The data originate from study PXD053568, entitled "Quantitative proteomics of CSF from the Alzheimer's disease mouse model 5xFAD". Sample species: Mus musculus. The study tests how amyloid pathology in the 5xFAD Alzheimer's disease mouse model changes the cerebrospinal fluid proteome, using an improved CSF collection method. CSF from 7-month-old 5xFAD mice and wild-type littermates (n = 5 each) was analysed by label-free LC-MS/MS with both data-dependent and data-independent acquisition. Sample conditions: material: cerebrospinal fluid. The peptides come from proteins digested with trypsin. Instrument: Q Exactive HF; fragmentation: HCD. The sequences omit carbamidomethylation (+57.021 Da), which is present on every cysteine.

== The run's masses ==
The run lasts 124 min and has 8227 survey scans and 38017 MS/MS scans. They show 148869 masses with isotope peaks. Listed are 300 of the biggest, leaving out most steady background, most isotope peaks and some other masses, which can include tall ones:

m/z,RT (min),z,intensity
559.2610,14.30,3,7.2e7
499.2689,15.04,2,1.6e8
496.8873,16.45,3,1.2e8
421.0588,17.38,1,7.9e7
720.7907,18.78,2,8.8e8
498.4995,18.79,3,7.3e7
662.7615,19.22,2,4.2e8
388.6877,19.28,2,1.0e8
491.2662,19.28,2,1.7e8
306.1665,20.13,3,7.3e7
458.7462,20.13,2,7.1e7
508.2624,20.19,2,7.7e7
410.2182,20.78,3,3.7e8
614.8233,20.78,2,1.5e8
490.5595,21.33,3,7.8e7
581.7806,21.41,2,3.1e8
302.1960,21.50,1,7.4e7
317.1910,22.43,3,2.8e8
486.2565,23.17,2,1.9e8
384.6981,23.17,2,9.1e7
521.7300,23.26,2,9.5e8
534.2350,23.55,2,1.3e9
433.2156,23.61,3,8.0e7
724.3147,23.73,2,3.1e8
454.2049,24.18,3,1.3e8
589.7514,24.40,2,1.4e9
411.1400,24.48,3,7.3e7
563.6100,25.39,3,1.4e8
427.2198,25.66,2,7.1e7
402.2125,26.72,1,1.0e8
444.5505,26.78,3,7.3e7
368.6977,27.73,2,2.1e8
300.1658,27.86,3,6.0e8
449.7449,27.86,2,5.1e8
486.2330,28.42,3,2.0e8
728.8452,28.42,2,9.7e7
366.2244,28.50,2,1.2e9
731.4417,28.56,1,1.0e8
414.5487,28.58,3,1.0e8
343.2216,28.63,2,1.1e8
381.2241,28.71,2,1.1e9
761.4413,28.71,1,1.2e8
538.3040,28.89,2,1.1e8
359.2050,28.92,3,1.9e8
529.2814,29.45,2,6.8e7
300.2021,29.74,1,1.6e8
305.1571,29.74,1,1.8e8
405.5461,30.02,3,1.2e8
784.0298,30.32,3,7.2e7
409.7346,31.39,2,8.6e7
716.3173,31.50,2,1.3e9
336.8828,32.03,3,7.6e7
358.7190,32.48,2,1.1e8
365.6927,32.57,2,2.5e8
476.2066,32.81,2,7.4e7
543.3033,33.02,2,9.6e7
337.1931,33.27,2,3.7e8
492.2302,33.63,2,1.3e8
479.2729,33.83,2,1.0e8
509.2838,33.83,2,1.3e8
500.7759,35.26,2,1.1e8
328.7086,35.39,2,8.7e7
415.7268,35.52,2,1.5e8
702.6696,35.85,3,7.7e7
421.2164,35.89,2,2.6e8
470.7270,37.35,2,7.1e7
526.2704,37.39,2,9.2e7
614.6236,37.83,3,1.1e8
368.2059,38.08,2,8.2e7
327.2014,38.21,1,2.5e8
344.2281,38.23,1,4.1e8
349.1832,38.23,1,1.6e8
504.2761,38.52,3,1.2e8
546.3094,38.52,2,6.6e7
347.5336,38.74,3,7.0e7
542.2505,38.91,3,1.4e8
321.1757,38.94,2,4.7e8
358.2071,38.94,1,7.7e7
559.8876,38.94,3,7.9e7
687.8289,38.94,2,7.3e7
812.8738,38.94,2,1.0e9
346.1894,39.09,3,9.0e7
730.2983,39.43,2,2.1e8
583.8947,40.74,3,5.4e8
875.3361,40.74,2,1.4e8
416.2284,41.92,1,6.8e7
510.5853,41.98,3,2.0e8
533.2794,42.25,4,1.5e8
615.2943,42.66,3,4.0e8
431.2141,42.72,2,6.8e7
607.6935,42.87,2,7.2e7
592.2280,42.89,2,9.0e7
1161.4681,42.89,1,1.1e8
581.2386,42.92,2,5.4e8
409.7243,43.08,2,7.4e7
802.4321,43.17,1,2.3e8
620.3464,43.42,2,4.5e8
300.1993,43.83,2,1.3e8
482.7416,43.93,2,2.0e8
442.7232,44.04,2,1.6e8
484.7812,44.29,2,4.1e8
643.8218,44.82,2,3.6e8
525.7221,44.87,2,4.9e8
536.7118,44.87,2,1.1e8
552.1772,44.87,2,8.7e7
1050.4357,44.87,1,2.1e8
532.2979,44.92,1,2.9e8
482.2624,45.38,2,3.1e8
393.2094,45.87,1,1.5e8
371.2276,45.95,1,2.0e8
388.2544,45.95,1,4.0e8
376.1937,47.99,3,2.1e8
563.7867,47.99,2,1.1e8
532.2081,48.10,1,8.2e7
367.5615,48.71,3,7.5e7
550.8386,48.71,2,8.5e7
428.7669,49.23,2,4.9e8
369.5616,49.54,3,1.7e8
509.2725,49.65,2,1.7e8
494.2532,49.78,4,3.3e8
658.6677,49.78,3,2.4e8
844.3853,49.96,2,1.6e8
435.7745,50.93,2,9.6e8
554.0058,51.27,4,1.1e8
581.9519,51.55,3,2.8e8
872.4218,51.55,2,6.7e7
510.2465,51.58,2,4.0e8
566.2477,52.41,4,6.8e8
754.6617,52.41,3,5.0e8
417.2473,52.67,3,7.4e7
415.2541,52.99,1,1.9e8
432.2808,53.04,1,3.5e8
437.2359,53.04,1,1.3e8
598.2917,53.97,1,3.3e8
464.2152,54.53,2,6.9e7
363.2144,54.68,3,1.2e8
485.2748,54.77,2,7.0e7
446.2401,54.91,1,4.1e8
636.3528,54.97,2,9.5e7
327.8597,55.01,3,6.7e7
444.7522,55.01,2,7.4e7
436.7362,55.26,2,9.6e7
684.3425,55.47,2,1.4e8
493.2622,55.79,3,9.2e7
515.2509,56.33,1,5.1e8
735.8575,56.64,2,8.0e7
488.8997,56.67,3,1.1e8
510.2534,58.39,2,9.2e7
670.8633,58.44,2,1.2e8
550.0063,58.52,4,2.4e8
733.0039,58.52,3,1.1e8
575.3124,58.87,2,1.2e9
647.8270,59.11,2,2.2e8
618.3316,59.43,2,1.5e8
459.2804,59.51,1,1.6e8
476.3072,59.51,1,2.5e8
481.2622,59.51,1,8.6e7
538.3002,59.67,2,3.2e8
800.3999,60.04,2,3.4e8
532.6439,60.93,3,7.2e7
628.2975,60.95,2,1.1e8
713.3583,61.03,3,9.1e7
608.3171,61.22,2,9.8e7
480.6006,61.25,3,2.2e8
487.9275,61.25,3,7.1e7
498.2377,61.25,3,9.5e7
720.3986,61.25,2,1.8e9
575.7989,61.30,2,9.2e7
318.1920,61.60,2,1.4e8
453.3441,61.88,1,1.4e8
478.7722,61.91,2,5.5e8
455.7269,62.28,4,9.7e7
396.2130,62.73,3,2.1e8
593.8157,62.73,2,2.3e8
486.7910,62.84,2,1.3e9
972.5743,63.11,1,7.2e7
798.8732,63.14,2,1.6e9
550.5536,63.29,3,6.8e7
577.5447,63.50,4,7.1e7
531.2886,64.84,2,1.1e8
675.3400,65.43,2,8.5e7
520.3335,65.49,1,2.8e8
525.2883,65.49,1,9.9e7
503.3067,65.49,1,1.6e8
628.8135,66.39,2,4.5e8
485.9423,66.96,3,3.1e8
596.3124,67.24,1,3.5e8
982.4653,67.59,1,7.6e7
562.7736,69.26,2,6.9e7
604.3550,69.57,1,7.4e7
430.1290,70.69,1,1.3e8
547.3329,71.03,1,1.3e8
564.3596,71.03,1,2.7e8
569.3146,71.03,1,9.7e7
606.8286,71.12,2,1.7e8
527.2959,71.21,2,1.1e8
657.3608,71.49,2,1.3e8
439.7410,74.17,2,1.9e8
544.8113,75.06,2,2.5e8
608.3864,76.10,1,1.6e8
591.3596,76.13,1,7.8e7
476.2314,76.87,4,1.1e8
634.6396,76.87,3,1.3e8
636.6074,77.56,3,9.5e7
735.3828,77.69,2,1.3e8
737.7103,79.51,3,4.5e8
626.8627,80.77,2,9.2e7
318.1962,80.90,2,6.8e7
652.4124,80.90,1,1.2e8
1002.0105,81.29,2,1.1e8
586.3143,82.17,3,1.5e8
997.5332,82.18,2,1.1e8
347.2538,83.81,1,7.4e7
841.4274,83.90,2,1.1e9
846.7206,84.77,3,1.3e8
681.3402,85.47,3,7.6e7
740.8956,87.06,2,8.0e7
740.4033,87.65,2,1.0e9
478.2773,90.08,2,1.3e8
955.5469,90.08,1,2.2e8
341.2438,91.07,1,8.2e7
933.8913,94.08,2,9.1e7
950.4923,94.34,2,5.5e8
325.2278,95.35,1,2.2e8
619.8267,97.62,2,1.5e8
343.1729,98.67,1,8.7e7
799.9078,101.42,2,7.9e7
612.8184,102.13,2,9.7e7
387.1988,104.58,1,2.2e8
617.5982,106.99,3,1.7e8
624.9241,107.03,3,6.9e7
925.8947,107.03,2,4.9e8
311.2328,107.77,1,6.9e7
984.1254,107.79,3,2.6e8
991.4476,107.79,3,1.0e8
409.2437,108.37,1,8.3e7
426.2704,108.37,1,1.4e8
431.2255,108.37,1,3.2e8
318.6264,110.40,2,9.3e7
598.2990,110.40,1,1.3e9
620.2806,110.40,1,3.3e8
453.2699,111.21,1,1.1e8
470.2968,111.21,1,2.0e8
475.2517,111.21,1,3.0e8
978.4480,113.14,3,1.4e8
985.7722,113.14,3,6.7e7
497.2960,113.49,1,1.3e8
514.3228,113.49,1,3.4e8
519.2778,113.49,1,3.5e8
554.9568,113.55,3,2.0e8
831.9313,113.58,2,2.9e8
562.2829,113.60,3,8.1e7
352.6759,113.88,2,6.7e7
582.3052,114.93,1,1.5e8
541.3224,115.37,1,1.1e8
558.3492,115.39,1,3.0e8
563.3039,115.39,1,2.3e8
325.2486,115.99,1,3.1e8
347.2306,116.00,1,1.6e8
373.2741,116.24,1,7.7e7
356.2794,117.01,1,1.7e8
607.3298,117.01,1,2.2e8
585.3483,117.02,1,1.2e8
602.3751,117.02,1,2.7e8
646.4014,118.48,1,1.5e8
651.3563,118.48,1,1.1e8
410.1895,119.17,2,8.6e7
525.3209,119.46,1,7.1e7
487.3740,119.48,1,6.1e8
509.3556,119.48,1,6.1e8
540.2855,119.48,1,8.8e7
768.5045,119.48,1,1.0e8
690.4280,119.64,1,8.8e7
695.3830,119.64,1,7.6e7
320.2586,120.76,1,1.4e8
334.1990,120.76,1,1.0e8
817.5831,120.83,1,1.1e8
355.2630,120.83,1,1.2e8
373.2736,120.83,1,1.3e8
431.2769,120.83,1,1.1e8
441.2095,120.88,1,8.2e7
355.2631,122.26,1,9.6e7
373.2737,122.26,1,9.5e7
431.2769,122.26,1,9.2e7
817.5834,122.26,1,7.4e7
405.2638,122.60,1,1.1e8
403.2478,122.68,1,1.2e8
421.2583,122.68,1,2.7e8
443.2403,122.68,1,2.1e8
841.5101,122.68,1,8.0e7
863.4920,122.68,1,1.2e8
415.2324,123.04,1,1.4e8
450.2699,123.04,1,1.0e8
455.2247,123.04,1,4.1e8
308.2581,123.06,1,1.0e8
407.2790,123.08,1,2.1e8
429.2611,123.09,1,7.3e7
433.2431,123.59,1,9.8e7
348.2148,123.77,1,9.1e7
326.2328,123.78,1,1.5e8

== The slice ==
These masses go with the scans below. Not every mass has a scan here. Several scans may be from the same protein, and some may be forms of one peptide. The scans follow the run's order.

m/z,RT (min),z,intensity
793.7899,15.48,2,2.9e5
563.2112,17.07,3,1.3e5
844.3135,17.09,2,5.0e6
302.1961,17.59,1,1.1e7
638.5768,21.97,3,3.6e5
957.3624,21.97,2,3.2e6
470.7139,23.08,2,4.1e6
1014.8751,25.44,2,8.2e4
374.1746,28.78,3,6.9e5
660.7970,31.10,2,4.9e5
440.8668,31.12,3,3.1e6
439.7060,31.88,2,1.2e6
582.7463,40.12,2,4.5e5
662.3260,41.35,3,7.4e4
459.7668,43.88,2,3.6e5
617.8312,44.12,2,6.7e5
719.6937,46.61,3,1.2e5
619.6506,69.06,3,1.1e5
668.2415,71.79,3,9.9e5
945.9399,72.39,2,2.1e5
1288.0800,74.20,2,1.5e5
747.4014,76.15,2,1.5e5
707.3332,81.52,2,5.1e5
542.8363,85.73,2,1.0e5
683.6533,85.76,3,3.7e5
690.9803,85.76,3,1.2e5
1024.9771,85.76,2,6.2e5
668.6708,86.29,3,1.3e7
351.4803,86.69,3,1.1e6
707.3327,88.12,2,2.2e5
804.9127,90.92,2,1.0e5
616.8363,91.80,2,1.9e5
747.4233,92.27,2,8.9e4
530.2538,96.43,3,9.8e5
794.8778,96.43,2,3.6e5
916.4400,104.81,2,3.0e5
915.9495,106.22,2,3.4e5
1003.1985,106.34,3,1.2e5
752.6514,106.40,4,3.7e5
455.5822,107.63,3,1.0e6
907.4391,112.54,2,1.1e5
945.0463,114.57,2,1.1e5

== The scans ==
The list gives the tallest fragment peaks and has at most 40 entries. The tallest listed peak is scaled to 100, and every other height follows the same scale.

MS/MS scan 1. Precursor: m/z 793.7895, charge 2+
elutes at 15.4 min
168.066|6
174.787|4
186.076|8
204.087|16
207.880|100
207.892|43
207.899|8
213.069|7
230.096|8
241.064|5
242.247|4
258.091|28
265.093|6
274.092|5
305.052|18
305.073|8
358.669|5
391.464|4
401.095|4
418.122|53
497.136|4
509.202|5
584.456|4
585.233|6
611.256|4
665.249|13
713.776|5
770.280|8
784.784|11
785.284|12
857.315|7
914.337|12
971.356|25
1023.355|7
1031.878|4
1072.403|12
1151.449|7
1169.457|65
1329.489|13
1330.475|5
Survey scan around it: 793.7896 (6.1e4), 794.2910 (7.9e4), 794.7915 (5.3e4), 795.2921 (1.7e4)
Candidate peptides:
1. CPCPTGGSCTCSDK 0.99
Protein: Metallothionein-3 (Mt3, P28184)
Fragment assignments: a2+ (230.096), b2+ (258.091), b3+ (418.122), y4+ (509.202), y11++ (585.233), y12++ (665.249), y13++ (713.776), y6+ (770.280), prec-H2O++ (784.784), prec-NH3++ (785.284), y7+ (857.315), y8+ (914.337), y9+ (971.356), y10+ (1072.403), y11-H2O+ (1151.449), y11+ (1169.457), y12+ (1329.489)

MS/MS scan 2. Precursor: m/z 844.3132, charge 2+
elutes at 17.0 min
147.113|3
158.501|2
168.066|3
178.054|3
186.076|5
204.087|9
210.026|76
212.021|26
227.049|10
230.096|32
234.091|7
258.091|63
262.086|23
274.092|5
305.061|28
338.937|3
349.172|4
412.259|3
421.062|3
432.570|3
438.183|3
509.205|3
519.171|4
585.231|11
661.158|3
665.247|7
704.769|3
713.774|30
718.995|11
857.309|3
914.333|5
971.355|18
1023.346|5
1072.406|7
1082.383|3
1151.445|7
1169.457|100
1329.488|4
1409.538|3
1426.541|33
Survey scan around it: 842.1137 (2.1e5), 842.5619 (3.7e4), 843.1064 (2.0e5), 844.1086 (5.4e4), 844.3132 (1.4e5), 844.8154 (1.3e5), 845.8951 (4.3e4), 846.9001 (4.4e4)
Relative to scan 1, this peptide measures about 101.05 Da heavier. Shared peaks include that scan's y8+, y9+, y10+, y11+, y11++, y12+, y12++ and y13++. Shifted by that mass: that scan's b3+ to 519.171 (b4+ here).
Candidate peptides:
1. TCPCPTGGSCTCSDK 0.99
Protein: Metallothionein-3 (Mt3, P28184)
Fragment assignments: y1+ (147.113), internal CP-CO (230.096), a2+ (234.091), internal CP (258.091), b2+ (262.086), y3+ (349.172), y4+ (509.205), b4+ (519.171), y11++ (585.231), y12++ (665.247), y13-H2O++ (704.769), y13++ (713.774), y7+ (857.309), y8+ (914.333), y9+ (971.355), y10+ (1072.406), y11-H2O+ (1151.445), y11+ (1169.457), y12+ (1329.488), y13+ (1426.541)

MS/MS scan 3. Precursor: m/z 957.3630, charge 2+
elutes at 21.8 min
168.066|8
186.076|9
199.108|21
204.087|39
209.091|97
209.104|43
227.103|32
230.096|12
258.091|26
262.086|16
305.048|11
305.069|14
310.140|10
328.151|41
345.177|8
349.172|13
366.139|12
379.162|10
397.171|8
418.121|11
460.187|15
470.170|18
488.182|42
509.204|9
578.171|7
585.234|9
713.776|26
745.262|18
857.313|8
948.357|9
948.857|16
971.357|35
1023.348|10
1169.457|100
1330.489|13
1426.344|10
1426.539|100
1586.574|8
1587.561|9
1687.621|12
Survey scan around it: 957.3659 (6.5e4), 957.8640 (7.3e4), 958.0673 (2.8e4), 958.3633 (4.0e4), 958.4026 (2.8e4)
Relative to scan 2, the neutral mass is about 226.10 Da heavier. Recurring here: that scan's y3+, y4+, y7+, y9+, y11+, y13+ and y13++. Shifted by that mass: scan 2's b2+ to 488.182 (b4+ here), b4+ to 745.262 (b6+ here).
Candidate peptides:
1. PETCPCPTGGSCTCSDK 0.99
Protein: Metallothionein-3 (Mt3, P28184)
Fragment assignments: a2+ (199.108), b2-H2O+ (209.091), b2+ (227.103), internal CP-CO (230.096), internal CP (258.091), internal TC (262.086), b3-H2O+ (310.140), b3+ (328.151), y3+ (349.172), internal CPC (418.121), a4+ (460.187), b4-H2O+ (470.170), b4+ (488.182), y4+ (509.204), b5+ (585.234), y13++ (713.776), b6+ (745.262), y7+ (857.313), prec-H2O++ (948.357), prec-H2O++ M+1 (948.857), y9+ (971.357), y11+ (1169.457), y13+ (1426.539), y14+ (1586.574), y15+ (1687.621)

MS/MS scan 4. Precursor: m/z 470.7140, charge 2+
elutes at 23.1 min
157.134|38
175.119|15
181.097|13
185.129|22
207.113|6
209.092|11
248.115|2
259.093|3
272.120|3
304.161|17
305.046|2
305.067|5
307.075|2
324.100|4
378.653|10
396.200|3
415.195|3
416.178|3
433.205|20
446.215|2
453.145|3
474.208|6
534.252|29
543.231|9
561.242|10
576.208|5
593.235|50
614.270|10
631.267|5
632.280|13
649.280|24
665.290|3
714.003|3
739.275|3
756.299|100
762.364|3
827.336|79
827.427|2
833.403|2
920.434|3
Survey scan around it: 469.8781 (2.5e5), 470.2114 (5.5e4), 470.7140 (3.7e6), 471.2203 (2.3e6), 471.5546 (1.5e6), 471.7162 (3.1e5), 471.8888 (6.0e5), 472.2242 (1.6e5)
Candidate peptides:
1. IAYCEER 0.99
Protein: Selenoprotein P (Selenop, P70274)
Fragment assignments: a2+ (157.134), y1+ (175.119), b2+ (185.129), internal EE (259.093), y2+ (304.161), internal YC (324.100), y5++ (378.653), y3-H2O+ (415.195), y3-NH3+ (416.178), y3+ (433.205), internal YCE (453.145), y4-NH3+ (576.208), y4+ (593.235), y5-NH3+ (739.275), y5+ (756.299), y6+ (827.336)

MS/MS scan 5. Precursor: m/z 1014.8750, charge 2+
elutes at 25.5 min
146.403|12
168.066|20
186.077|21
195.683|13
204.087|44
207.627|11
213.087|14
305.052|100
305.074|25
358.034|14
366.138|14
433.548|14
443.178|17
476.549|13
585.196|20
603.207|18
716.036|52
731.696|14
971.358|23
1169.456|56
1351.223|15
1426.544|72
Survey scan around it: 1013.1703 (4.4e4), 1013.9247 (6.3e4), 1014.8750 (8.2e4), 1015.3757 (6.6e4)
Relative to scan 3, the neutral mass is about 115.02 Da heavier. The peaks in common include that scan's y9+, y11+ and y13+. Shifted by that mass: scan 3's b3+ to 443.178 (b4+ here), b4+ to 603.207 (b5+ here).
Candidate peptides:
1. DPETCPCPTGGSCTCSDK 0.90
Protein: Metallothionein-3 (Mt3, P28184)
Fragment assignments: b2+ (213.087), b4+ (443.178), b5-H2O+ (585.196), b5+ (603.207), y9+ (971.358), y11+ (1169.456), y13+ (1426.544)

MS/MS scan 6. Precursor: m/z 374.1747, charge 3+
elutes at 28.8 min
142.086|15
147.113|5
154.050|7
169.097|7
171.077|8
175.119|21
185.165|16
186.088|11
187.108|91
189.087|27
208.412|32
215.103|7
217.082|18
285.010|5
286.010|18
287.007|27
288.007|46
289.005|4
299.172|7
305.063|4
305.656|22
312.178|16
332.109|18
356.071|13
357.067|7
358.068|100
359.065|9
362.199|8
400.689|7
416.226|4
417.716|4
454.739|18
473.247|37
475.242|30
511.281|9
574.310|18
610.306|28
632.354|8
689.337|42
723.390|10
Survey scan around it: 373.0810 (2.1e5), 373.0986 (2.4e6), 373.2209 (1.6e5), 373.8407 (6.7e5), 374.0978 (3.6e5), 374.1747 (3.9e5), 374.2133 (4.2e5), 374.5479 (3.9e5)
Candidate peptides:
1. DVSEDVYHR at M+1 0.99
Protein: Adamts3 protein (Adamts3, B2RY45)
Fragment assignments: y1+ (175.119), a2+ (187.108), b2+ (215.103), y2+ (312.178), internal SED (332.109), y6-H2O++ (400.689), y3+ (475.242), y4+ (574.310), y5+ (689.337)

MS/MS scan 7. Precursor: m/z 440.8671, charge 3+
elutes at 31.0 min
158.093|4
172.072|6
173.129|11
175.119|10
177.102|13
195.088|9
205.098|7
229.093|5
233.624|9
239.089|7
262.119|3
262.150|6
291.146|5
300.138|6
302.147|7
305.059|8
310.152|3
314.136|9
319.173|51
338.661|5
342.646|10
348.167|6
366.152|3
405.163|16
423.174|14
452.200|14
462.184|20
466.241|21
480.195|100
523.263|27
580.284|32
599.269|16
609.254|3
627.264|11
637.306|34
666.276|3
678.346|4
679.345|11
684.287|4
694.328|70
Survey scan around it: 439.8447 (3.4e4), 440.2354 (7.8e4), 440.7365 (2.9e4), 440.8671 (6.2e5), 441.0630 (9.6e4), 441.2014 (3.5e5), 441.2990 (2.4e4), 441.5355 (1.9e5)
Candidate peptides:
1. HGGGGGGFGGGGFGSR 0.99
Protein: Keratin, type II cytoskeletal 2 epidermal (KRT2, P35908, Homo sapiens) (or a close relative), a common contaminant
Fragment assignments: y1-NH3+ (158.093), internal GGG (172.072), y1+ (175.119), internal GF-CO (177.102), b2+ (195.088), internal GF (205.098), internal GGGG (229.093), y4++ (233.624), internal GGF (262.119), y2+ (262.150), y3-NH3+ (302.147), y7-H2O++ (310.152), b8++ (314.136), y3+ (319.173), y8-H2O++ (338.661), b9++ (342.646), b5+ (366.152), b6-H2O+ (405.163), b6+ (423.174), a7+ (452.200), b7-H2O+ (462.184), y4+ (466.241), b7+ (480.195), y5+ (523.263), y6+ (580.284), a8+ (599.269), b8-H2O+ (609.254), b8+ (627.264), y7+ (637.306), b9-H2O+ (666.276), b9+ (684.287), y8+ (694.328)

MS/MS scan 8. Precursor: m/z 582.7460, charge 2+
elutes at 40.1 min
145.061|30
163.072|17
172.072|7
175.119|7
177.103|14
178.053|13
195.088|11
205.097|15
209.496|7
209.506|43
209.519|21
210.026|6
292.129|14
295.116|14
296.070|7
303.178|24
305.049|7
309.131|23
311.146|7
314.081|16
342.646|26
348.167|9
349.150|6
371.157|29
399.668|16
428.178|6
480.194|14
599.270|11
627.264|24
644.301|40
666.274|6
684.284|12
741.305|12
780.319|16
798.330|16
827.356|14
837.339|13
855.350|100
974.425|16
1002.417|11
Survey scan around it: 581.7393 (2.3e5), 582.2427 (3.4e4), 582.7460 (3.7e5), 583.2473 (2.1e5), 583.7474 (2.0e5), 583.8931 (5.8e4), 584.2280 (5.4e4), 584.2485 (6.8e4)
Compared with scan 7, this peptide measures about 156.10 Da lighter. Shared peaks include that scan's b2+, b7+, b8+, b9+ and b9++. Moved by the same mass: that scan's y3+ to 163.072 (y2+ here).
Candidate peptides:
1. HGGGGGGFGGGGFGS 0.99
Protein: Keratin, type II cytoskeletal 2 epidermal (KRT2, P35908, Homo sapiens) (or a close relative), a common contaminant
Fragment assignments: y2-H2O+ (145.061), y2+ (163.072), internal GGG (172.072), internal GF-CO (177.103), b2+ (195.088), internal GF (205.097), y3-H2O+ (292.129), b4+ (309.131), b9++ (342.646), y4-H2O+ (349.150), b10++ (371.157), b11++ (399.668), b12++ (428.178), b7+ (480.194), a8+ (599.270), b8+ (627.264), b9-H2O+ (666.274), b9+ (684.284), b10+ (741.305), b11-H2O+ (780.319), b11+ (798.330), a12+ (827.356), b12-H2O+ (837.339), b12+ (855.350), a13+ (974.425), b13+ (1002.417)

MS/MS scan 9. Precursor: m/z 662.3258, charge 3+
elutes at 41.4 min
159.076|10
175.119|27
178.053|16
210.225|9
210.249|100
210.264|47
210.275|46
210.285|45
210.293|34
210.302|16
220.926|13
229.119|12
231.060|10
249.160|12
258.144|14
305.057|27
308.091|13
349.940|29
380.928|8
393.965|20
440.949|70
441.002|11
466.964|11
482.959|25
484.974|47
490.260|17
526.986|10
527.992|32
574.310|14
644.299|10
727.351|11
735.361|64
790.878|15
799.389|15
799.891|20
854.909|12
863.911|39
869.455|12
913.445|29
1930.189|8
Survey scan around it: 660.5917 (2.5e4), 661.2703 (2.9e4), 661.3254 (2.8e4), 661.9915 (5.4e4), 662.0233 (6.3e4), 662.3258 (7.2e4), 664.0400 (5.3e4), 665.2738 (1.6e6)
Candidate peptides:
1. SAVEQPPRDVSEDVYHR at M+1 0.90
Protein: Adamts3 protein (Adamts3, B2RY45)
Fragment assignments: b2+ (159.076), y1+ (175.119), b3+ (258.144), y4+ (574.310), y12++ (735.361), y13-NH3++ (790.878), y13++ (799.389), y13++ M+1 (799.891), y14-H2O++ (854.909), y14++ (863.911), y15++ (913.445)

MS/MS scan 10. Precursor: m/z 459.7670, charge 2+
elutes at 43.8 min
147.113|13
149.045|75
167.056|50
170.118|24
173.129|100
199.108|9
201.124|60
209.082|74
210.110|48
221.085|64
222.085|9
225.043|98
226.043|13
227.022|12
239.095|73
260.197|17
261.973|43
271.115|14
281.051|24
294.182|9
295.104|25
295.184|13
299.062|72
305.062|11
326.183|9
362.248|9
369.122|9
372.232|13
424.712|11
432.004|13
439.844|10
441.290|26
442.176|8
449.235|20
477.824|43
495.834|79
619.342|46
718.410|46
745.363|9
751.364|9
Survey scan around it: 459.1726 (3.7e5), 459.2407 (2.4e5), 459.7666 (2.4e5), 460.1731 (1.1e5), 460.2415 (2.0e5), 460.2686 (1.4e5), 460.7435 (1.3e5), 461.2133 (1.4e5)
Candidate peptides:
1. SLVGLGGTKS 0.75
Protein: Keratin, type II cytoskeletal 2 epidermal (KRT2, P35908, Homo sapiens) (or a close relative), a common contaminant, if the peptide is right
Fragment assignments: a2+ (173.129), b2+ (201.124), y5+ (449.235), y7+ (619.342), y8+ (718.410)

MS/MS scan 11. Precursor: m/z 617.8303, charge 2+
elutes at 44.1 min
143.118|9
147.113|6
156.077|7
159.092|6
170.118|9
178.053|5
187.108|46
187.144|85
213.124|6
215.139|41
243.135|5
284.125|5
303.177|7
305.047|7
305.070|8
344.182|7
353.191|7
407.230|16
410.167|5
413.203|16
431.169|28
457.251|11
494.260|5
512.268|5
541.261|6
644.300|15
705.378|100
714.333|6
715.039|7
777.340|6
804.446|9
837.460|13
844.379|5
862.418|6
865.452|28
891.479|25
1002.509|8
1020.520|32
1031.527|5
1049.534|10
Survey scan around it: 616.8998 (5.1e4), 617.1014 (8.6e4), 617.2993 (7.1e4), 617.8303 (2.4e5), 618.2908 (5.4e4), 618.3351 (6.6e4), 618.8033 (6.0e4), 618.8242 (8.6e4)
Candidate peptides:
1. TLESVPSSSSIK 0.90
Protein: Adamts3 protein (Adamts3, B2RY45)
Fragment assignments: y1+ (147.113), internal SV (187.108), a2+ (187.144), b2+ (215.139), internal LE (243.135), b3+ (344.182), y7++ (353.191), b4-H2O+ (413.203), b5-H2O+ (512.268), y7+ (705.378), y8+ (804.446), y9+ (891.479), y10-H2O+ (1002.509), y10+ (1020.520)

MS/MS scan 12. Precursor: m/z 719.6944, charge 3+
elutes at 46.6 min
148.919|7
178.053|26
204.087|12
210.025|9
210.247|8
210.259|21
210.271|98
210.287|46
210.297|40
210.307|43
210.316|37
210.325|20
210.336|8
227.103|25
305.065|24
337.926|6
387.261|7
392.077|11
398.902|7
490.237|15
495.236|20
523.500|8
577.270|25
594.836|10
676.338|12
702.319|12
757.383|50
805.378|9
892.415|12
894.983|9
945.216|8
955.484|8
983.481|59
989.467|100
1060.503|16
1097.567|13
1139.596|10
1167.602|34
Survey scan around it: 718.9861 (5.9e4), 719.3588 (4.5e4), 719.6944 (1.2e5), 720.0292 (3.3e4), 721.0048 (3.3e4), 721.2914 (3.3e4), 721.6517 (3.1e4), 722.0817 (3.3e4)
Candidate peptides:
1. VRTEEAAPEIAPSEVSGGGGSR at M+1 0.90
Protein: Contactin-3 (Cntn3, Q07409)
Fragment assignments: y6+ (490.237), y11++ (495.236), y7+ (577.270), y8+ (676.338), b7+ (757.383), y9+ (805.378), y10+ (892.415), a9+ (955.484), b9+ (983.481), y11+ (989.467), y12+ (1060.503), b11+ (1167.602)

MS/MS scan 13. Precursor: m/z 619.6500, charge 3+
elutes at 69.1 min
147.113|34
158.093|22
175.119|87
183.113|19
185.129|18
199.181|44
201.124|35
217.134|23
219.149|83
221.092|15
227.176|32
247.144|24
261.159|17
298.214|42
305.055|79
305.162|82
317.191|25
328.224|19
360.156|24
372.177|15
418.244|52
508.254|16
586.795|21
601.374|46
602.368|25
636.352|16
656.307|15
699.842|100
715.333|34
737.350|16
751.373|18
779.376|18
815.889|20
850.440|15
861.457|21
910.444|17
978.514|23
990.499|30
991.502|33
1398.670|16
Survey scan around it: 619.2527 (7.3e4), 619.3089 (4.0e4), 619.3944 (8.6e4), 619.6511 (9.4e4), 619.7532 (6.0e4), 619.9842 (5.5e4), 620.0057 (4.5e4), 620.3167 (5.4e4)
Candidate peptides:
1. ILTMPEGHQVDLQGYR 0.99
Protein: ATP-binding cassette sub-family A member 2 (Abca2, P41234)
Fragment assignments: y1-NH3+ (158.093), y1+ (175.119), a2+ (199.181), b2+ (227.176), b3+ (328.224), y10++ (586.795), y5+ (636.352), y12++ (699.842), y6+ (751.373), y14++ (815.889), y7+ (850.440), y8+ (978.514), y12+ (1398.670)

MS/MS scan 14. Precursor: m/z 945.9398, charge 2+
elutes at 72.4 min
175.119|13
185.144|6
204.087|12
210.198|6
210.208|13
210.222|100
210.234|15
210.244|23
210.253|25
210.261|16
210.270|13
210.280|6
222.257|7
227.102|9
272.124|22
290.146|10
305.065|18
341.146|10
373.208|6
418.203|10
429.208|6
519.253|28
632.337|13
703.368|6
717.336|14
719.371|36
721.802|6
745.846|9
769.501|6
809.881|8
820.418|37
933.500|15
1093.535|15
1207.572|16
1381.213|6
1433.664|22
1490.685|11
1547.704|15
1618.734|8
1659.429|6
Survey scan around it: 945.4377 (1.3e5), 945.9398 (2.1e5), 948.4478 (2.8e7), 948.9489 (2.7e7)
Candidate peptides:
1. DGVAGGPENCLTSLTQDR at M+1 0.99
Protein: Adhesion G protein-coupled receptor B1 (Adgrb1, Q3UHD1)
Fragment assignments: y1+ (175.119), internal PE (227.102), b3+ (272.124), y2+ (290.146), internal PEN (341.146), y3+ (418.203), y4+ (519.253), y5+ (632.337), y12++ (717.336), y6+ (719.371), y13++ (745.846), y15++ (809.881), y7+ (820.418), y8+ (933.500), y9+ (1093.535), y10+ (1207.572), y12+ (1433.664), y13+ (1490.685), y14+ (1547.704), y15+ (1618.734)

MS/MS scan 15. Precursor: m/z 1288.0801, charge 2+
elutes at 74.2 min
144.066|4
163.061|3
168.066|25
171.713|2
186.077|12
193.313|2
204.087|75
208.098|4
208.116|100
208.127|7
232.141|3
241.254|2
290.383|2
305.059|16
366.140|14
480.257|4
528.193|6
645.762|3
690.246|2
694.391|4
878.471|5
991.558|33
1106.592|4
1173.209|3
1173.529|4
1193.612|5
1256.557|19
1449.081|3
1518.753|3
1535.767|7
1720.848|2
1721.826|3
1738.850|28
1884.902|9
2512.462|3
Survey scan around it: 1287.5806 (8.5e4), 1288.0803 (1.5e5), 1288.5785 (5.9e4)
Candidate peptides:
1. EN(HexNAc2Hex3Fuc1)VSDPSLTITFGR at M+1 0.90
Protein: Lysosome-associated membrane glycoprotein 1 (Lamp1, P11438)
Fragment assignments: ox HexNAc fragment (144.066), ox HexNAc-2H2O (168.066), ox HexNAc-H2O (186.077), ox HexNAc (204.087), y2+ (232.141), ox HexHexNAc (366.140), y4+ (480.257), ox Hex2HexNAc (528.193), y6+ (694.391), y9+ (991.558), y10+ (1106.592), y11+ (1193.612), Y0+ (1535.767), Y1+ (1738.850), Y1+Fuc+ (1884.902)

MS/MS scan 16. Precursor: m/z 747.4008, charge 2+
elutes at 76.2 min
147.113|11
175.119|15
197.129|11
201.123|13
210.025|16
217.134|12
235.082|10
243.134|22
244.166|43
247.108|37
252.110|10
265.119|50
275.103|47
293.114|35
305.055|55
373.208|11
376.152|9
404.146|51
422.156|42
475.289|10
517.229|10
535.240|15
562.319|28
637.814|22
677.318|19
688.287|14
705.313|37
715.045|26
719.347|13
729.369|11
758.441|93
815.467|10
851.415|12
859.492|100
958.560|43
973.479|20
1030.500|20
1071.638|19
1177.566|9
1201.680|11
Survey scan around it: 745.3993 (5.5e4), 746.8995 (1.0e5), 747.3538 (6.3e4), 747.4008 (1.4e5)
Candidate peptides:
1. EYELVTPVSTNLK at M+1 0.99
Protein: Adamts3 protein (Adamts3, B2RY45)
Fragment assignments: y1+ (147.113), internal PV (197.129), internal VT (201.123), internal EL (243.134), a2+ (265.119), b2-H2O+ (275.103), b2+ (293.114), b3-H2O+ (404.146), b3+ (422.156), y4+ (475.289), b4-H2O+ (517.229), b4+ (535.240), y5+ (562.319), y7+ (758.441), y8+ (859.492), y9+ (958.560), y10+ (1071.638)

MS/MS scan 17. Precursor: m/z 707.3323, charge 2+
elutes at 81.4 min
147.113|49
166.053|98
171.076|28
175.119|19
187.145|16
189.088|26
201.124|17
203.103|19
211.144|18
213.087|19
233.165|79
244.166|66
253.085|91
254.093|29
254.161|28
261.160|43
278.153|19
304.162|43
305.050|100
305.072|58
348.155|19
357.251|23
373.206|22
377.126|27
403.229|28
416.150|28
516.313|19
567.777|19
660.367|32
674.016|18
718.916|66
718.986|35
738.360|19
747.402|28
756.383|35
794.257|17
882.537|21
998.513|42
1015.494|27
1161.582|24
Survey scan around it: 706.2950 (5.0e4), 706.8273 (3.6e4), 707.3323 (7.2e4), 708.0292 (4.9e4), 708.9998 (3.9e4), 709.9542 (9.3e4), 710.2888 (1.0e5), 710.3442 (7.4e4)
Candidate peptides:
1. FIMIHNLEYSM(ox) 0.99
Protein: Cathepsin S (Ctss, O70370)
Fragment assignments: y1+ (166.053), y2-CH4SO+ (189.088), a2+ (233.165), y2+ (253.085), b2+ (261.160), y3+ (416.150), b6+ (756.383), b8+ (998.513), b9+ (1161.582)

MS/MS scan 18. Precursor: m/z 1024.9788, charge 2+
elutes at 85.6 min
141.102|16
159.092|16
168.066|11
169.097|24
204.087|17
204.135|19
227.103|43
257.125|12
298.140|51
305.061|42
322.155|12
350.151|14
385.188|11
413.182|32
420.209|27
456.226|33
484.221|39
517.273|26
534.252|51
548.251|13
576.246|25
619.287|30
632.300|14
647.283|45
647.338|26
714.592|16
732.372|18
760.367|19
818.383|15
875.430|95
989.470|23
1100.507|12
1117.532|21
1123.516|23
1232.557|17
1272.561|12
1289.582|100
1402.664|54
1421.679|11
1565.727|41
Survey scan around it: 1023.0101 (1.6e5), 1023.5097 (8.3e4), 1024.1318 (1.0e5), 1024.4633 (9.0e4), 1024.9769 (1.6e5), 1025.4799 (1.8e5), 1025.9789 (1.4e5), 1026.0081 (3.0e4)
Candidate peptides:
1. APEWYIGDQNPMLNSEGK 0.99
Protein: Selenoprotein P (Selenop, P70274)
Fragment assignments: a2+ (141.102), imm(W) (159.092), b2+ (169.097), y2+ (204.135), internal PE (227.103), b3+ (298.140), internal WY-CO (322.155), internal WY (350.151), internal PEW (413.182), y4+ (420.209), a4+ (456.226), b4+ (484.221), y5+ (534.252), internal PEWY (576.246), a5+ (619.287), b5+ (647.283), y6+ (647.338), a6+ (732.372), b6+ (760.367), y8+ (875.430), y9+ (989.470), y10-NH3+ (1100.507), y10+ (1117.532), y11+ (1232.557), y12-NH3+ (1272.561), y12+ (1289.582), y13+ (1402.664), y14+ (1565.727)

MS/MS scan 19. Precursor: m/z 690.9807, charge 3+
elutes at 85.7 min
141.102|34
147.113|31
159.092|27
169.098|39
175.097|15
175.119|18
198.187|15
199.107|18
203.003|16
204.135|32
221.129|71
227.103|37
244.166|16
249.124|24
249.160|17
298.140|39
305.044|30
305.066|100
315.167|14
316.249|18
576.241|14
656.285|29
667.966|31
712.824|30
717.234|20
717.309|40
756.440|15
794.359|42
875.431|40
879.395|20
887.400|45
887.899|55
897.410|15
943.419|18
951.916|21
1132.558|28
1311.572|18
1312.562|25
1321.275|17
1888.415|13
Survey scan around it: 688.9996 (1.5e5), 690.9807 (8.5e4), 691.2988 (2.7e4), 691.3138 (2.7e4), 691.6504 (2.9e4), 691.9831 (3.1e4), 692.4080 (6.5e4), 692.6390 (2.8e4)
Candidate peptides:
1. APEWYIGDQNPMLNSEGK and a sodium ion in place of a proton (+21.982 Da), position not fixed by the fragments 0.40
Protein: Selenoprotein P (Selenop, P70274), if the peptide is right
Fragment assignments: a2+ (141.102), y1+ (147.113), imm(W) (159.092), b2+ (169.098), internal PE-CO (199.107), y2+ (204.135), internal PE (227.103), b3+ (298.140), y3-H2O+ (315.167), y12++ (656.285), y13++ (712.824), y14++ (794.359), y8+ (875.431), y15++ (887.400), y15++ M+1 (887.899), y16++ (951.916), y12+ (1311.572)

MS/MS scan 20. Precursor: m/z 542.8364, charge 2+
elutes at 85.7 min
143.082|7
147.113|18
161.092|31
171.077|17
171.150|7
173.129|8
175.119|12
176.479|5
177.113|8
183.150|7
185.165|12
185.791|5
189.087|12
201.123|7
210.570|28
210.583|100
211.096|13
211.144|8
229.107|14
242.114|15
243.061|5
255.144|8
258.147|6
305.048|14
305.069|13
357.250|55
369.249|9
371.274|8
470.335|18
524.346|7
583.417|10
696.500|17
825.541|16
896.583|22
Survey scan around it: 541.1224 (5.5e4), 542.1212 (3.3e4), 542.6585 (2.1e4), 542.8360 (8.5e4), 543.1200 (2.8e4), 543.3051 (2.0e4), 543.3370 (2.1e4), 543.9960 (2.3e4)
Candidate peptides:
1. TSAELLLPIK 0.99
Protein: Contactin-3 (Cntn3, Q07409)
Fragment assignments: y1+ (147.113), a2+ (161.092), b2-H2O+ (171.077), internal LP-CO (183.150), b2+ (189.087), internal LP (211.144), b3-H2O+ (242.114), y3+ (357.250), y4+ (470.335), y5+ (583.417), y6+ (696.500), y7+ (825.541), y8+ (896.583)

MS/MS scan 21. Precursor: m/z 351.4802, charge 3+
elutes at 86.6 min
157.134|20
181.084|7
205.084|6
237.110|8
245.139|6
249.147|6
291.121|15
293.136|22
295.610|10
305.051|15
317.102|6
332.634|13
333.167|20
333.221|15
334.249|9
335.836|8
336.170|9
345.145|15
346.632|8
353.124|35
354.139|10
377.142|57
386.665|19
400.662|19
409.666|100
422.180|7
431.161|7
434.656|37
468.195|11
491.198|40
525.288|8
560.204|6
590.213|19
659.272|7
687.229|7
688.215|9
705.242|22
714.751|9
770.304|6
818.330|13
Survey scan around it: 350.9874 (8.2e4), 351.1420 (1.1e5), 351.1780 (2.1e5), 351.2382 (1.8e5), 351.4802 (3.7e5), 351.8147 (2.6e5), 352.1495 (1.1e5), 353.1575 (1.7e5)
Candidate peptides: unidentified

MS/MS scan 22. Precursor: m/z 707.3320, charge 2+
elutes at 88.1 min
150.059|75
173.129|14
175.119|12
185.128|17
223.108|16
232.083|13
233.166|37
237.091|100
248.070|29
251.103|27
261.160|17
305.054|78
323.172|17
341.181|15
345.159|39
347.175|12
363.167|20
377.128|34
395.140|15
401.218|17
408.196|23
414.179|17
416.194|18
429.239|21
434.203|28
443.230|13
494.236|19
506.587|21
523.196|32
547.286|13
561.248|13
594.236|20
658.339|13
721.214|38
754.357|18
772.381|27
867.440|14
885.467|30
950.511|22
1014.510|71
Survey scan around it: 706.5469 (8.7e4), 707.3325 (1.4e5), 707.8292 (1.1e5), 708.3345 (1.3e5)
Candidate peptides:
1. FIM(ox)IHNLEYSM 0.99
Protein: Cathepsin S (Ctss, O70370)
Fragment assignments: y1+ (150.059), internal YS-CO (223.108), a2+ (233.166), y2+ (237.091), internal YS (251.103), b2+ (261.160), b3+ (408.196), internal HNLE (494.236), b5+ (658.339), b6+ (772.381), b7+ (885.467), b8-CH4SO+ (950.511), b8+ (1014.510)

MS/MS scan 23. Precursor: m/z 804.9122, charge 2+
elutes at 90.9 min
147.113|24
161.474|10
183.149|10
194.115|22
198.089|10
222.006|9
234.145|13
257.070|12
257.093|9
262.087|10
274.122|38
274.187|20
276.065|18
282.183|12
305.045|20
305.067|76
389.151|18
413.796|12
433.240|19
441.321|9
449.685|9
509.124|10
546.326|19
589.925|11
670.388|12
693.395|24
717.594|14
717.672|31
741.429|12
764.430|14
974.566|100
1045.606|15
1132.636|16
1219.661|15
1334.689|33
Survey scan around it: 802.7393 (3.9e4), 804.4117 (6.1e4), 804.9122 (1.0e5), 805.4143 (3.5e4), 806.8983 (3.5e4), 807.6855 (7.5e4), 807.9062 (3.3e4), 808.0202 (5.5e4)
Candidate peptides:
1. LCDSSAPLAFLQASK at M+1 0.99
Protein: Adhesion G protein-coupled receptor B1 (Adgrb1, Q3UHD1)
Fragment assignments: y1+ (147.113), y2+ (234.145), b2+ (274.122), internal CD (276.065), internal APL (282.183), b3+ (389.151), y4+ (433.240), y5+ (546.326), internal PLAFLQ (670.388), y6+ (693.395), y7+ (764.430), y9+ (974.566), y10+ (1045.606), y11+ (1132.636), y12+ (1219.661), y13+ (1334.689)

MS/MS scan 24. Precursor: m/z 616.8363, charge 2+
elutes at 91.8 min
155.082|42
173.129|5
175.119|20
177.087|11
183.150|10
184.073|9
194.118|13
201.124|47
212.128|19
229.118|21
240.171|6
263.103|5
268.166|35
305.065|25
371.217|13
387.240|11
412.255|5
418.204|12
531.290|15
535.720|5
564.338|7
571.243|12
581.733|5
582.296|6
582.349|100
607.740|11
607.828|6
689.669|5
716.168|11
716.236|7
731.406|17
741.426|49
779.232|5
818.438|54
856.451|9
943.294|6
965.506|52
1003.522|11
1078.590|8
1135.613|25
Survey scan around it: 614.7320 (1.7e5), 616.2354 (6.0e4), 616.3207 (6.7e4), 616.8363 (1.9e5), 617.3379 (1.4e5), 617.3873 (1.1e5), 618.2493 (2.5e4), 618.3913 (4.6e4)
Candidate peptides:
1. PGLFSLSLNER 0.99
Protein: Acid ceramidase (Asah1, Q9WV54)
Fragment assignments: b2+ (155.082), y1+ (175.119), a3+ (240.171), b3+ (268.166), y3+ (418.204), y4+ (531.290), prec-H2O++ (607.828), y6+ (731.406), y7+ (818.438), y8+ (965.506), y9+ (1078.590), y10+ (1135.613)

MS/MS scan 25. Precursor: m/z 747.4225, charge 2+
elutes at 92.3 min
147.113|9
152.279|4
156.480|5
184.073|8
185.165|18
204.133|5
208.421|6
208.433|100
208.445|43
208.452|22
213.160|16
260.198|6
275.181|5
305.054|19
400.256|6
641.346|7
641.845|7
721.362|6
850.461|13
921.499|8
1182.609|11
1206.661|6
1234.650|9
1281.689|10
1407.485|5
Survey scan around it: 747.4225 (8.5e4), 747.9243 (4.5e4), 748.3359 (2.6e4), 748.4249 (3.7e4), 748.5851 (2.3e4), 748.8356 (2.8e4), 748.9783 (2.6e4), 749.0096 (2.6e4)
Candidate peptides:
1. VIVNFAPTIQEIK with a sodium ion in place of a proton (+21.982 Da) (unlocalised) 0.90
Protein: Neuronal growth regulator 1 (Negr1, Q80Z24)
Fragment assignments: y1+ (147.113), a2+ (185.165), b2+ (213.160), y2+ (260.198), y11++ (641.346), y11++ M+1 (641.845), y7+ (850.461), y8+ (921.499), y10+ (1182.609), b11+ (1234.650), y11+ (1281.689)

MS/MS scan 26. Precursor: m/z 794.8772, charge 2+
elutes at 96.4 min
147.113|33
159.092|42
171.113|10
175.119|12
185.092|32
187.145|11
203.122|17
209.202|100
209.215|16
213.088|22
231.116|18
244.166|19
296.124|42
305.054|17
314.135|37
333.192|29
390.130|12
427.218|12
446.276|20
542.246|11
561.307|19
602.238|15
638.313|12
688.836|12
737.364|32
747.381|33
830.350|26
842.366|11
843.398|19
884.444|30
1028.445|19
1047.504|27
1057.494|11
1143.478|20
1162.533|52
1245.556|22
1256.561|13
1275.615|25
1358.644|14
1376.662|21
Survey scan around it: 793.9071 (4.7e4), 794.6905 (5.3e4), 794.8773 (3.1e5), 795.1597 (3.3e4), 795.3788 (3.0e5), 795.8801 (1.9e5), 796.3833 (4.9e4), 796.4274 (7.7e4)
Candidate peptides:
1. DPTLDYHWDLWK 0.99
Protein: Cathepsin S (Ctss, O70370)
Fragment assignments: y1+ (147.113), imm(W) (159.092), a2+ (185.092), b2+ (213.088), b3-H2O+ (296.124), b3+ (314.135), y2+ (333.192), b4+ (427.218), y3+ (446.276), b5+ (542.246), y4+ (561.307), internal DYHW (602.238), y9++ (638.313), y10++ (688.836), y11++ (737.364), y5+ (747.381), b7+ (842.366), y6+ (884.444), b8+ (1028.445), y7+ (1047.504), b9+ (1143.478), y8+ (1162.533), b10+ (1256.561), y9+ (1275.615), y10-H2O+ (1358.644), y10+ (1376.662)

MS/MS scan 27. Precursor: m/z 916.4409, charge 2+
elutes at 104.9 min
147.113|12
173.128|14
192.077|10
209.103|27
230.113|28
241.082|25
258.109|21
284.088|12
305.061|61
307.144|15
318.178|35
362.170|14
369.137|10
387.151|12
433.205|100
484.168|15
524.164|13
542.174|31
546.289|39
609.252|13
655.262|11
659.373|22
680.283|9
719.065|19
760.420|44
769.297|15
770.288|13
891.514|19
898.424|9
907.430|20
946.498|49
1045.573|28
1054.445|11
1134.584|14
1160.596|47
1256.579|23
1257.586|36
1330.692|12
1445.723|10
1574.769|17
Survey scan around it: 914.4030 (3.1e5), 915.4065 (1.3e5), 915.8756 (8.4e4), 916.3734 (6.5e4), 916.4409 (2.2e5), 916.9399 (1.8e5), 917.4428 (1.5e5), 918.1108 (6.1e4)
Candidate peptides:
1. QEEDGIDVWTLLN(deam)GNK 0.99
Protein: Selenoprotein P (Selenop, P70274)
Fragment assignments: y1+ (147.113), a2+ (230.113), b2-NH3+ (241.082), b2+ (258.109), y3+ (318.178), b3-H2O+ (369.137), b3+ (387.151), y4+ (433.205), b4-H2O+ (484.168), b5-NH3+ (542.174), y5+ (546.289), b6-NH3+ (655.262), y6+ (659.373), y7+ (760.420), b7-H2O+ (769.297), b7-NH3+ (770.288), prec-H2O++ (907.430), y8+ (946.498), y9+ (1045.573), b9-H2O+ (1054.445), y10+ (1160.596), y12+ (1330.692), y13+ (1445.723), y14+ (1574.769)

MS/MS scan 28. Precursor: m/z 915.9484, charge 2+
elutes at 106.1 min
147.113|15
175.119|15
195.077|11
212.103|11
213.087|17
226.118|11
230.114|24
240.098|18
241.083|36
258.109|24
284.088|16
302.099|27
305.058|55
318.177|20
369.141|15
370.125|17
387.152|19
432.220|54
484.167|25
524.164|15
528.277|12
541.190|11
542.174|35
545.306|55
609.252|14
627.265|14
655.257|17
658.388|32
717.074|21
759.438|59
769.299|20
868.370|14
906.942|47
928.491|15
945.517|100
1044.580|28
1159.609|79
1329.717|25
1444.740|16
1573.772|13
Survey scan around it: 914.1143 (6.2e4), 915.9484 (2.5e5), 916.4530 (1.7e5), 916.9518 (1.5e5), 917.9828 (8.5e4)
Against scan 27, this peptide measures about 0.99 Da lighter. Recurring here: that scan's b2+, b3+, y1+ and y3+. Shifted by that mass: that scan's y4+ to 432.220, y5+ to 545.306, y6+ to 658.388, y7+ to 759.438, y8+ to 945.517.
Candidate peptides:
1. QEEDGIDVWTLLNGNK 0.99
Protein: Selenoprotein P (Selenop, P70274)
Fragment assignments: y1+ (147.113), a2+ (230.114), b2-H2O+ (240.098), b2-NH3+ (241.083), b2+ (258.109), internal EDG-H2O (284.088), internal EDG (302.099), y3+ (318.177), b3-H2O+ (369.141), b3-NH3+ (370.125), b3+ (387.152), y4+ (432.220), b4-H2O+ (484.167), y5-NH3+ (528.277), b5-H2O+ (541.190), b5-NH3+ (542.174), y5+ (545.306), b6-NH3+ (655.257), y6+ (658.388), y7+ (759.438), b7-H2O+ (769.299), b8-H2O+ (868.370), prec-H2O++ (906.942), y8-NH3+ (928.491), y8+ (945.517), y9+ (1044.580), y10+ (1159.609), y12+ (1329.717), y13+ (1444.740)

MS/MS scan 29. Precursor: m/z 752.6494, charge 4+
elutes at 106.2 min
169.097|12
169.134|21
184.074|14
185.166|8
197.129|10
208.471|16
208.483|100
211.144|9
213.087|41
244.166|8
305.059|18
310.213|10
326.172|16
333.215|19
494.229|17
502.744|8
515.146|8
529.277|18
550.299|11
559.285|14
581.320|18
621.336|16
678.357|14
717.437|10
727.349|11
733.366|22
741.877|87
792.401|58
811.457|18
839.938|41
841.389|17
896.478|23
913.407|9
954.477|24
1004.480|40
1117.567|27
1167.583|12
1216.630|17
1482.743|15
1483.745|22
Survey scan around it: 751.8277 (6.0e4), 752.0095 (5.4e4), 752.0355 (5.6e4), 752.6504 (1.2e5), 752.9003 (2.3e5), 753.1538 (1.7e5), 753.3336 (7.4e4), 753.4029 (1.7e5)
Candidate peptides:
1. HIADLAGNPDLVLPVPAFNVINGGSHAGNK 0.90
Protein: Beta-enolase (Eno3, P21550)
Fragment assignments: internal PA (169.097), internal PV-CO (169.134), internal PV (197.129), internal LP (211.144), internal PD (213.087), internal VLP (310.213), internal PDL (326.172), b10-NH3++ (494.229), b10++ (502.744), internal PAFNV (529.277), b5+ (550.299), b11++ (559.285), b6+ (621.336), b7+ (678.357), y8+ (727.349), y15-NH3++ (733.366), y15++ (741.877), b8+ (792.401), y17++ (839.938), y9+ (841.389), y18++ (896.478), y10+ (954.477), b10+ (1004.480), b11+ (1117.567), y12+ (1167.583), b12+ (1216.630), y15+ (1482.743), y15+ M+1 (1483.745)

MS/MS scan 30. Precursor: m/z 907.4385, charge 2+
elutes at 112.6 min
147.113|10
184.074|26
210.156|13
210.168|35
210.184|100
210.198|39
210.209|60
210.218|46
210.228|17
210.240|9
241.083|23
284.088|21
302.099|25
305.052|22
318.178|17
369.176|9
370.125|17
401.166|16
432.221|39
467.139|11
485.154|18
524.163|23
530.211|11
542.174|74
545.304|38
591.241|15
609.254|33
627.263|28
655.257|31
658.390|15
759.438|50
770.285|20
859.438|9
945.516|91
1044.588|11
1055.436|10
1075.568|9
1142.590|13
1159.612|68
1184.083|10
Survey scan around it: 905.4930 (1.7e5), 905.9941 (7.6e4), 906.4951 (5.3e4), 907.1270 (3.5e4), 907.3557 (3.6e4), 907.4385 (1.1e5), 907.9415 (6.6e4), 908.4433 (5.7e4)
Relative to scan 28, the neutral mass is about 17.02 Da lighter. Recurring here: that scan's y3+, y4+, y5+, y6+, y7+, y8+, y9+ and y10+. Shifted by that mass: that scan's b2+ to 241.083, b3+ to 370.125.
Candidate peptides:
1. (pyro)-QEEDGIDVWTLLNGNK 0.99
Protein: Selenoprotein P (Selenop, P70274)
Fragment assignments: y1+ (147.113), b2+ (241.083), internal EDG-H2O (284.088), internal EDG (302.099), y3+ (318.178), b3+ (370.125), internal DGID (401.166), y4+ (432.221), b4-H2O+ (467.139), b4+ (485.154), b5-H2O+ (524.163), b5+ (542.174), y5+ (545.304), a6+ (627.263), b6+ (655.257), y6+ (658.390), y7+ (759.438), b7+ (770.285), y8+ (945.516), y9+ (1044.588), b9+ (1055.436), y10-NH3+ (1142.590), y10+ (1159.612)

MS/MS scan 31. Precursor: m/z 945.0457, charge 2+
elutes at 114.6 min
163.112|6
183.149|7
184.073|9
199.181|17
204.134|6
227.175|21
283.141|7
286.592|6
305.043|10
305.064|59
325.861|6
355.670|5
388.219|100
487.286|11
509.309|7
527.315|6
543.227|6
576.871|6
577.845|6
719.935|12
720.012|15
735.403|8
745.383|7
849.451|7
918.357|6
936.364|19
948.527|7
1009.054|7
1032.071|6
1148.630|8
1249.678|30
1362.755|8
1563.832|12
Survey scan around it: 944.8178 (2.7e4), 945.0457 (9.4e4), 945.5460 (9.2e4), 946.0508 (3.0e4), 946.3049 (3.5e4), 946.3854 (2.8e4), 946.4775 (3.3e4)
Candidate peptides:
1. ILVNSITSLVNTFVPSGK 0.99
Protein: Acid ceramidase (Asah1, Q9WV54)
Fragment assignments: a2+ (199.181), y2+ (204.134), b2+ (227.175), y4+ (388.219), y5+ (487.286), b5-H2O+ (509.309), b5+ (527.315), y7+ (735.403), y8+ (849.451), y11+ (1148.630), y12+ (1249.678), y13+ (1362.755), y15+ (1563.832)

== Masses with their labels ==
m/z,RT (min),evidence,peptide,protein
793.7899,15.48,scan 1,CPCPTGGSCTCSDK,Mt3
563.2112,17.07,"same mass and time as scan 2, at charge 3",TCPCPTGGSCTCSDK,Mt3
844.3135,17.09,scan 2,TCPCPTGGSCTCSDK,Mt3
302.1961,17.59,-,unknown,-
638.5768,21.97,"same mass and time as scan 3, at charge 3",PETCPCPTGGSCTCSDK,Mt3
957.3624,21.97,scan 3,PETCPCPTGGSCTCSDK,Mt3
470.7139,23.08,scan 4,IAYCEER,Selenop
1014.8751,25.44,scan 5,DPETCPCPTGGSCTCSDK,Mt3
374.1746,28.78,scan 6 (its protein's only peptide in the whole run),DVSEDVYHR at M+1,Adamts3 (rests on one peptide)
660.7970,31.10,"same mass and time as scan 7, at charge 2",HGGGGGGFGGGGFGSR,"KRT2 of Homo sapiens (or a close relative), a contaminant"
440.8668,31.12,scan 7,HGGGGGGFGGGGFGSR,"KRT2 of Homo sapiens (or a close relative), a contaminant"
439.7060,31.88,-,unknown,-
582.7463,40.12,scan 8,HGGGGGGFGGGGFGS,"KRT2 of Homo sapiens (or a close relative), a contaminant"
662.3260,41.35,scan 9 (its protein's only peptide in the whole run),SAVEQPPRDVSEDVYHR at M+1,Adamts3 (rests on one peptide)
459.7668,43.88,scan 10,SLVGLGGTKS (uncertain),"KRT2 of Homo sapiens (or a close relative), a contaminant, if the peptide is right"
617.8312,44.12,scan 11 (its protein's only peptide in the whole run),TLESVPSSSSIK,Adamts3 (rests on one peptide)
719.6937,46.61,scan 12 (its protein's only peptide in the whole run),VRTEEAAPEIAPSEVSGGGGSR at M+1,Cntn3 (rests on one peptide)
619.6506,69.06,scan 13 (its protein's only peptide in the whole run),ILTMPEGHQVDLQGYR,Abca2 (rests on one peptide)
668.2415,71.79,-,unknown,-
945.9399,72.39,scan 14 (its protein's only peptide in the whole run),DGVAGGPENCLTSLTQDR at M+1,Adgrb1 (rests on one peptide)
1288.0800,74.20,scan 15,EN(HexNAc2Hex3Fuc1)VSDPSLTITFGR at M+1,Lamp1
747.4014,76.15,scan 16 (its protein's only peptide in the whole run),EYELVTPVSTNLK at M+1,Adamts3 (rests on one peptide)
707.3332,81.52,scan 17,FIMIHNLEYSM(ox),Ctss
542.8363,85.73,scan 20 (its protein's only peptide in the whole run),TSAELLLPIK,Cntn3 (rests on one peptide)
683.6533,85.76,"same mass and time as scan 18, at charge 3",APEWYIGDQNPMLNSEGK,Selenop
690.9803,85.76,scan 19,APEWYIGDQNPMLNSEGK with a sodium ion in place of a proton (+21.982 Da) (unlocalised) (only a guess),"Selenop, if the peptide is right"
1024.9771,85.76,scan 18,APEWYIGDQNPMLNSEGK,Selenop
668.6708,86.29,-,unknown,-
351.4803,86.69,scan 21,unknown,-
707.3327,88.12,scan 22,FIM(ox)IHNLEYSM,Ctss
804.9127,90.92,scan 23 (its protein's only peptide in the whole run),LCDSSAPLAFLQASK at M+1,Adgrb1 (rests on one peptide)
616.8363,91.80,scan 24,PGLFSLSLNER,Asah1
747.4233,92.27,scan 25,"VIVNFAPTIQEIK plus a sodium ion in place of a proton (+21.982 Da), site not determined",Negr1
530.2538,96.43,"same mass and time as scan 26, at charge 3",DPTLDYHWDLWK,Ctss
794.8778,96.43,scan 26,DPTLDYHWDLWK,Ctss
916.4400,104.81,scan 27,QEEDGIDVWTLLN(deam)GNK,Selenop
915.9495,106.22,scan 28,QEEDGIDVWTLLNGNK,Selenop
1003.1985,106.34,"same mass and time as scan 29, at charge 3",HIADLAGNPDLVLPVPAFNVINGGSHAGNK,Eno3
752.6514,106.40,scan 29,HIADLAGNPDLVLPVPAFNVINGGSHAGNK,Eno3
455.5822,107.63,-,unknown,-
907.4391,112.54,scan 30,(pyro)-QEEDGIDVWTLLNGNK,Selenop
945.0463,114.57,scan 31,ILVNSITSLVNTFVPSGK,Asah1

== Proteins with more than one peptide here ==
- Scans 1, 2, 3 and 5: 4 peptides of Metallothionein-3 (Mt3, P28184). These scans cover residues 2-19 of its 68 residues.
- Scans 4, 18, 27, 28 and 30: 3 peptides of Selenoprotein P (Selenop, P70274). These scans cover residues 31-48, 116-131 and 165-171 of its 380 residues. Scan 19 may belong here too.
- Scans 6, 9, 11 and 16: 4 peptides of Adamts3 protein (Adamts3, B2RY45). These scans cover residues 41-53, 204-220 and 1141-1152 of its 1204 residues.
- Scans 7 and 8: 2 peptides of Keratin, type II cytoskeletal 2 epidermal (KRT2, P35908, Homo sapiens), a common contaminant. These scans cover residues 46-61 of its 639 residues. Scan 10 may belong here too.
- Scans 12 and 20: 2 peptides of Contactin-3 (Cntn3, Q07409). These scans cover residues 693-714 and 958-967 of its 1028 residues.
- Scans 14 and 23: 2 peptides of Adhesion G protein-coupled receptor B1 (Adgrb1, Q3UHD1). These scans cover residues 126-140 and 238-255 of its 1582 residues.
- Scans 17, 22 and 26: 2 peptides of Cathepsin S (Ctss, O70370). These scans cover residues 29-40 and 66-76 of its 340 residues.
- Scans 24 and 31: 2 peptides of Acid ceramidase (Asah1, Q9WV54). These scans cover residues 74-91 and 215-225 of its 394 residues.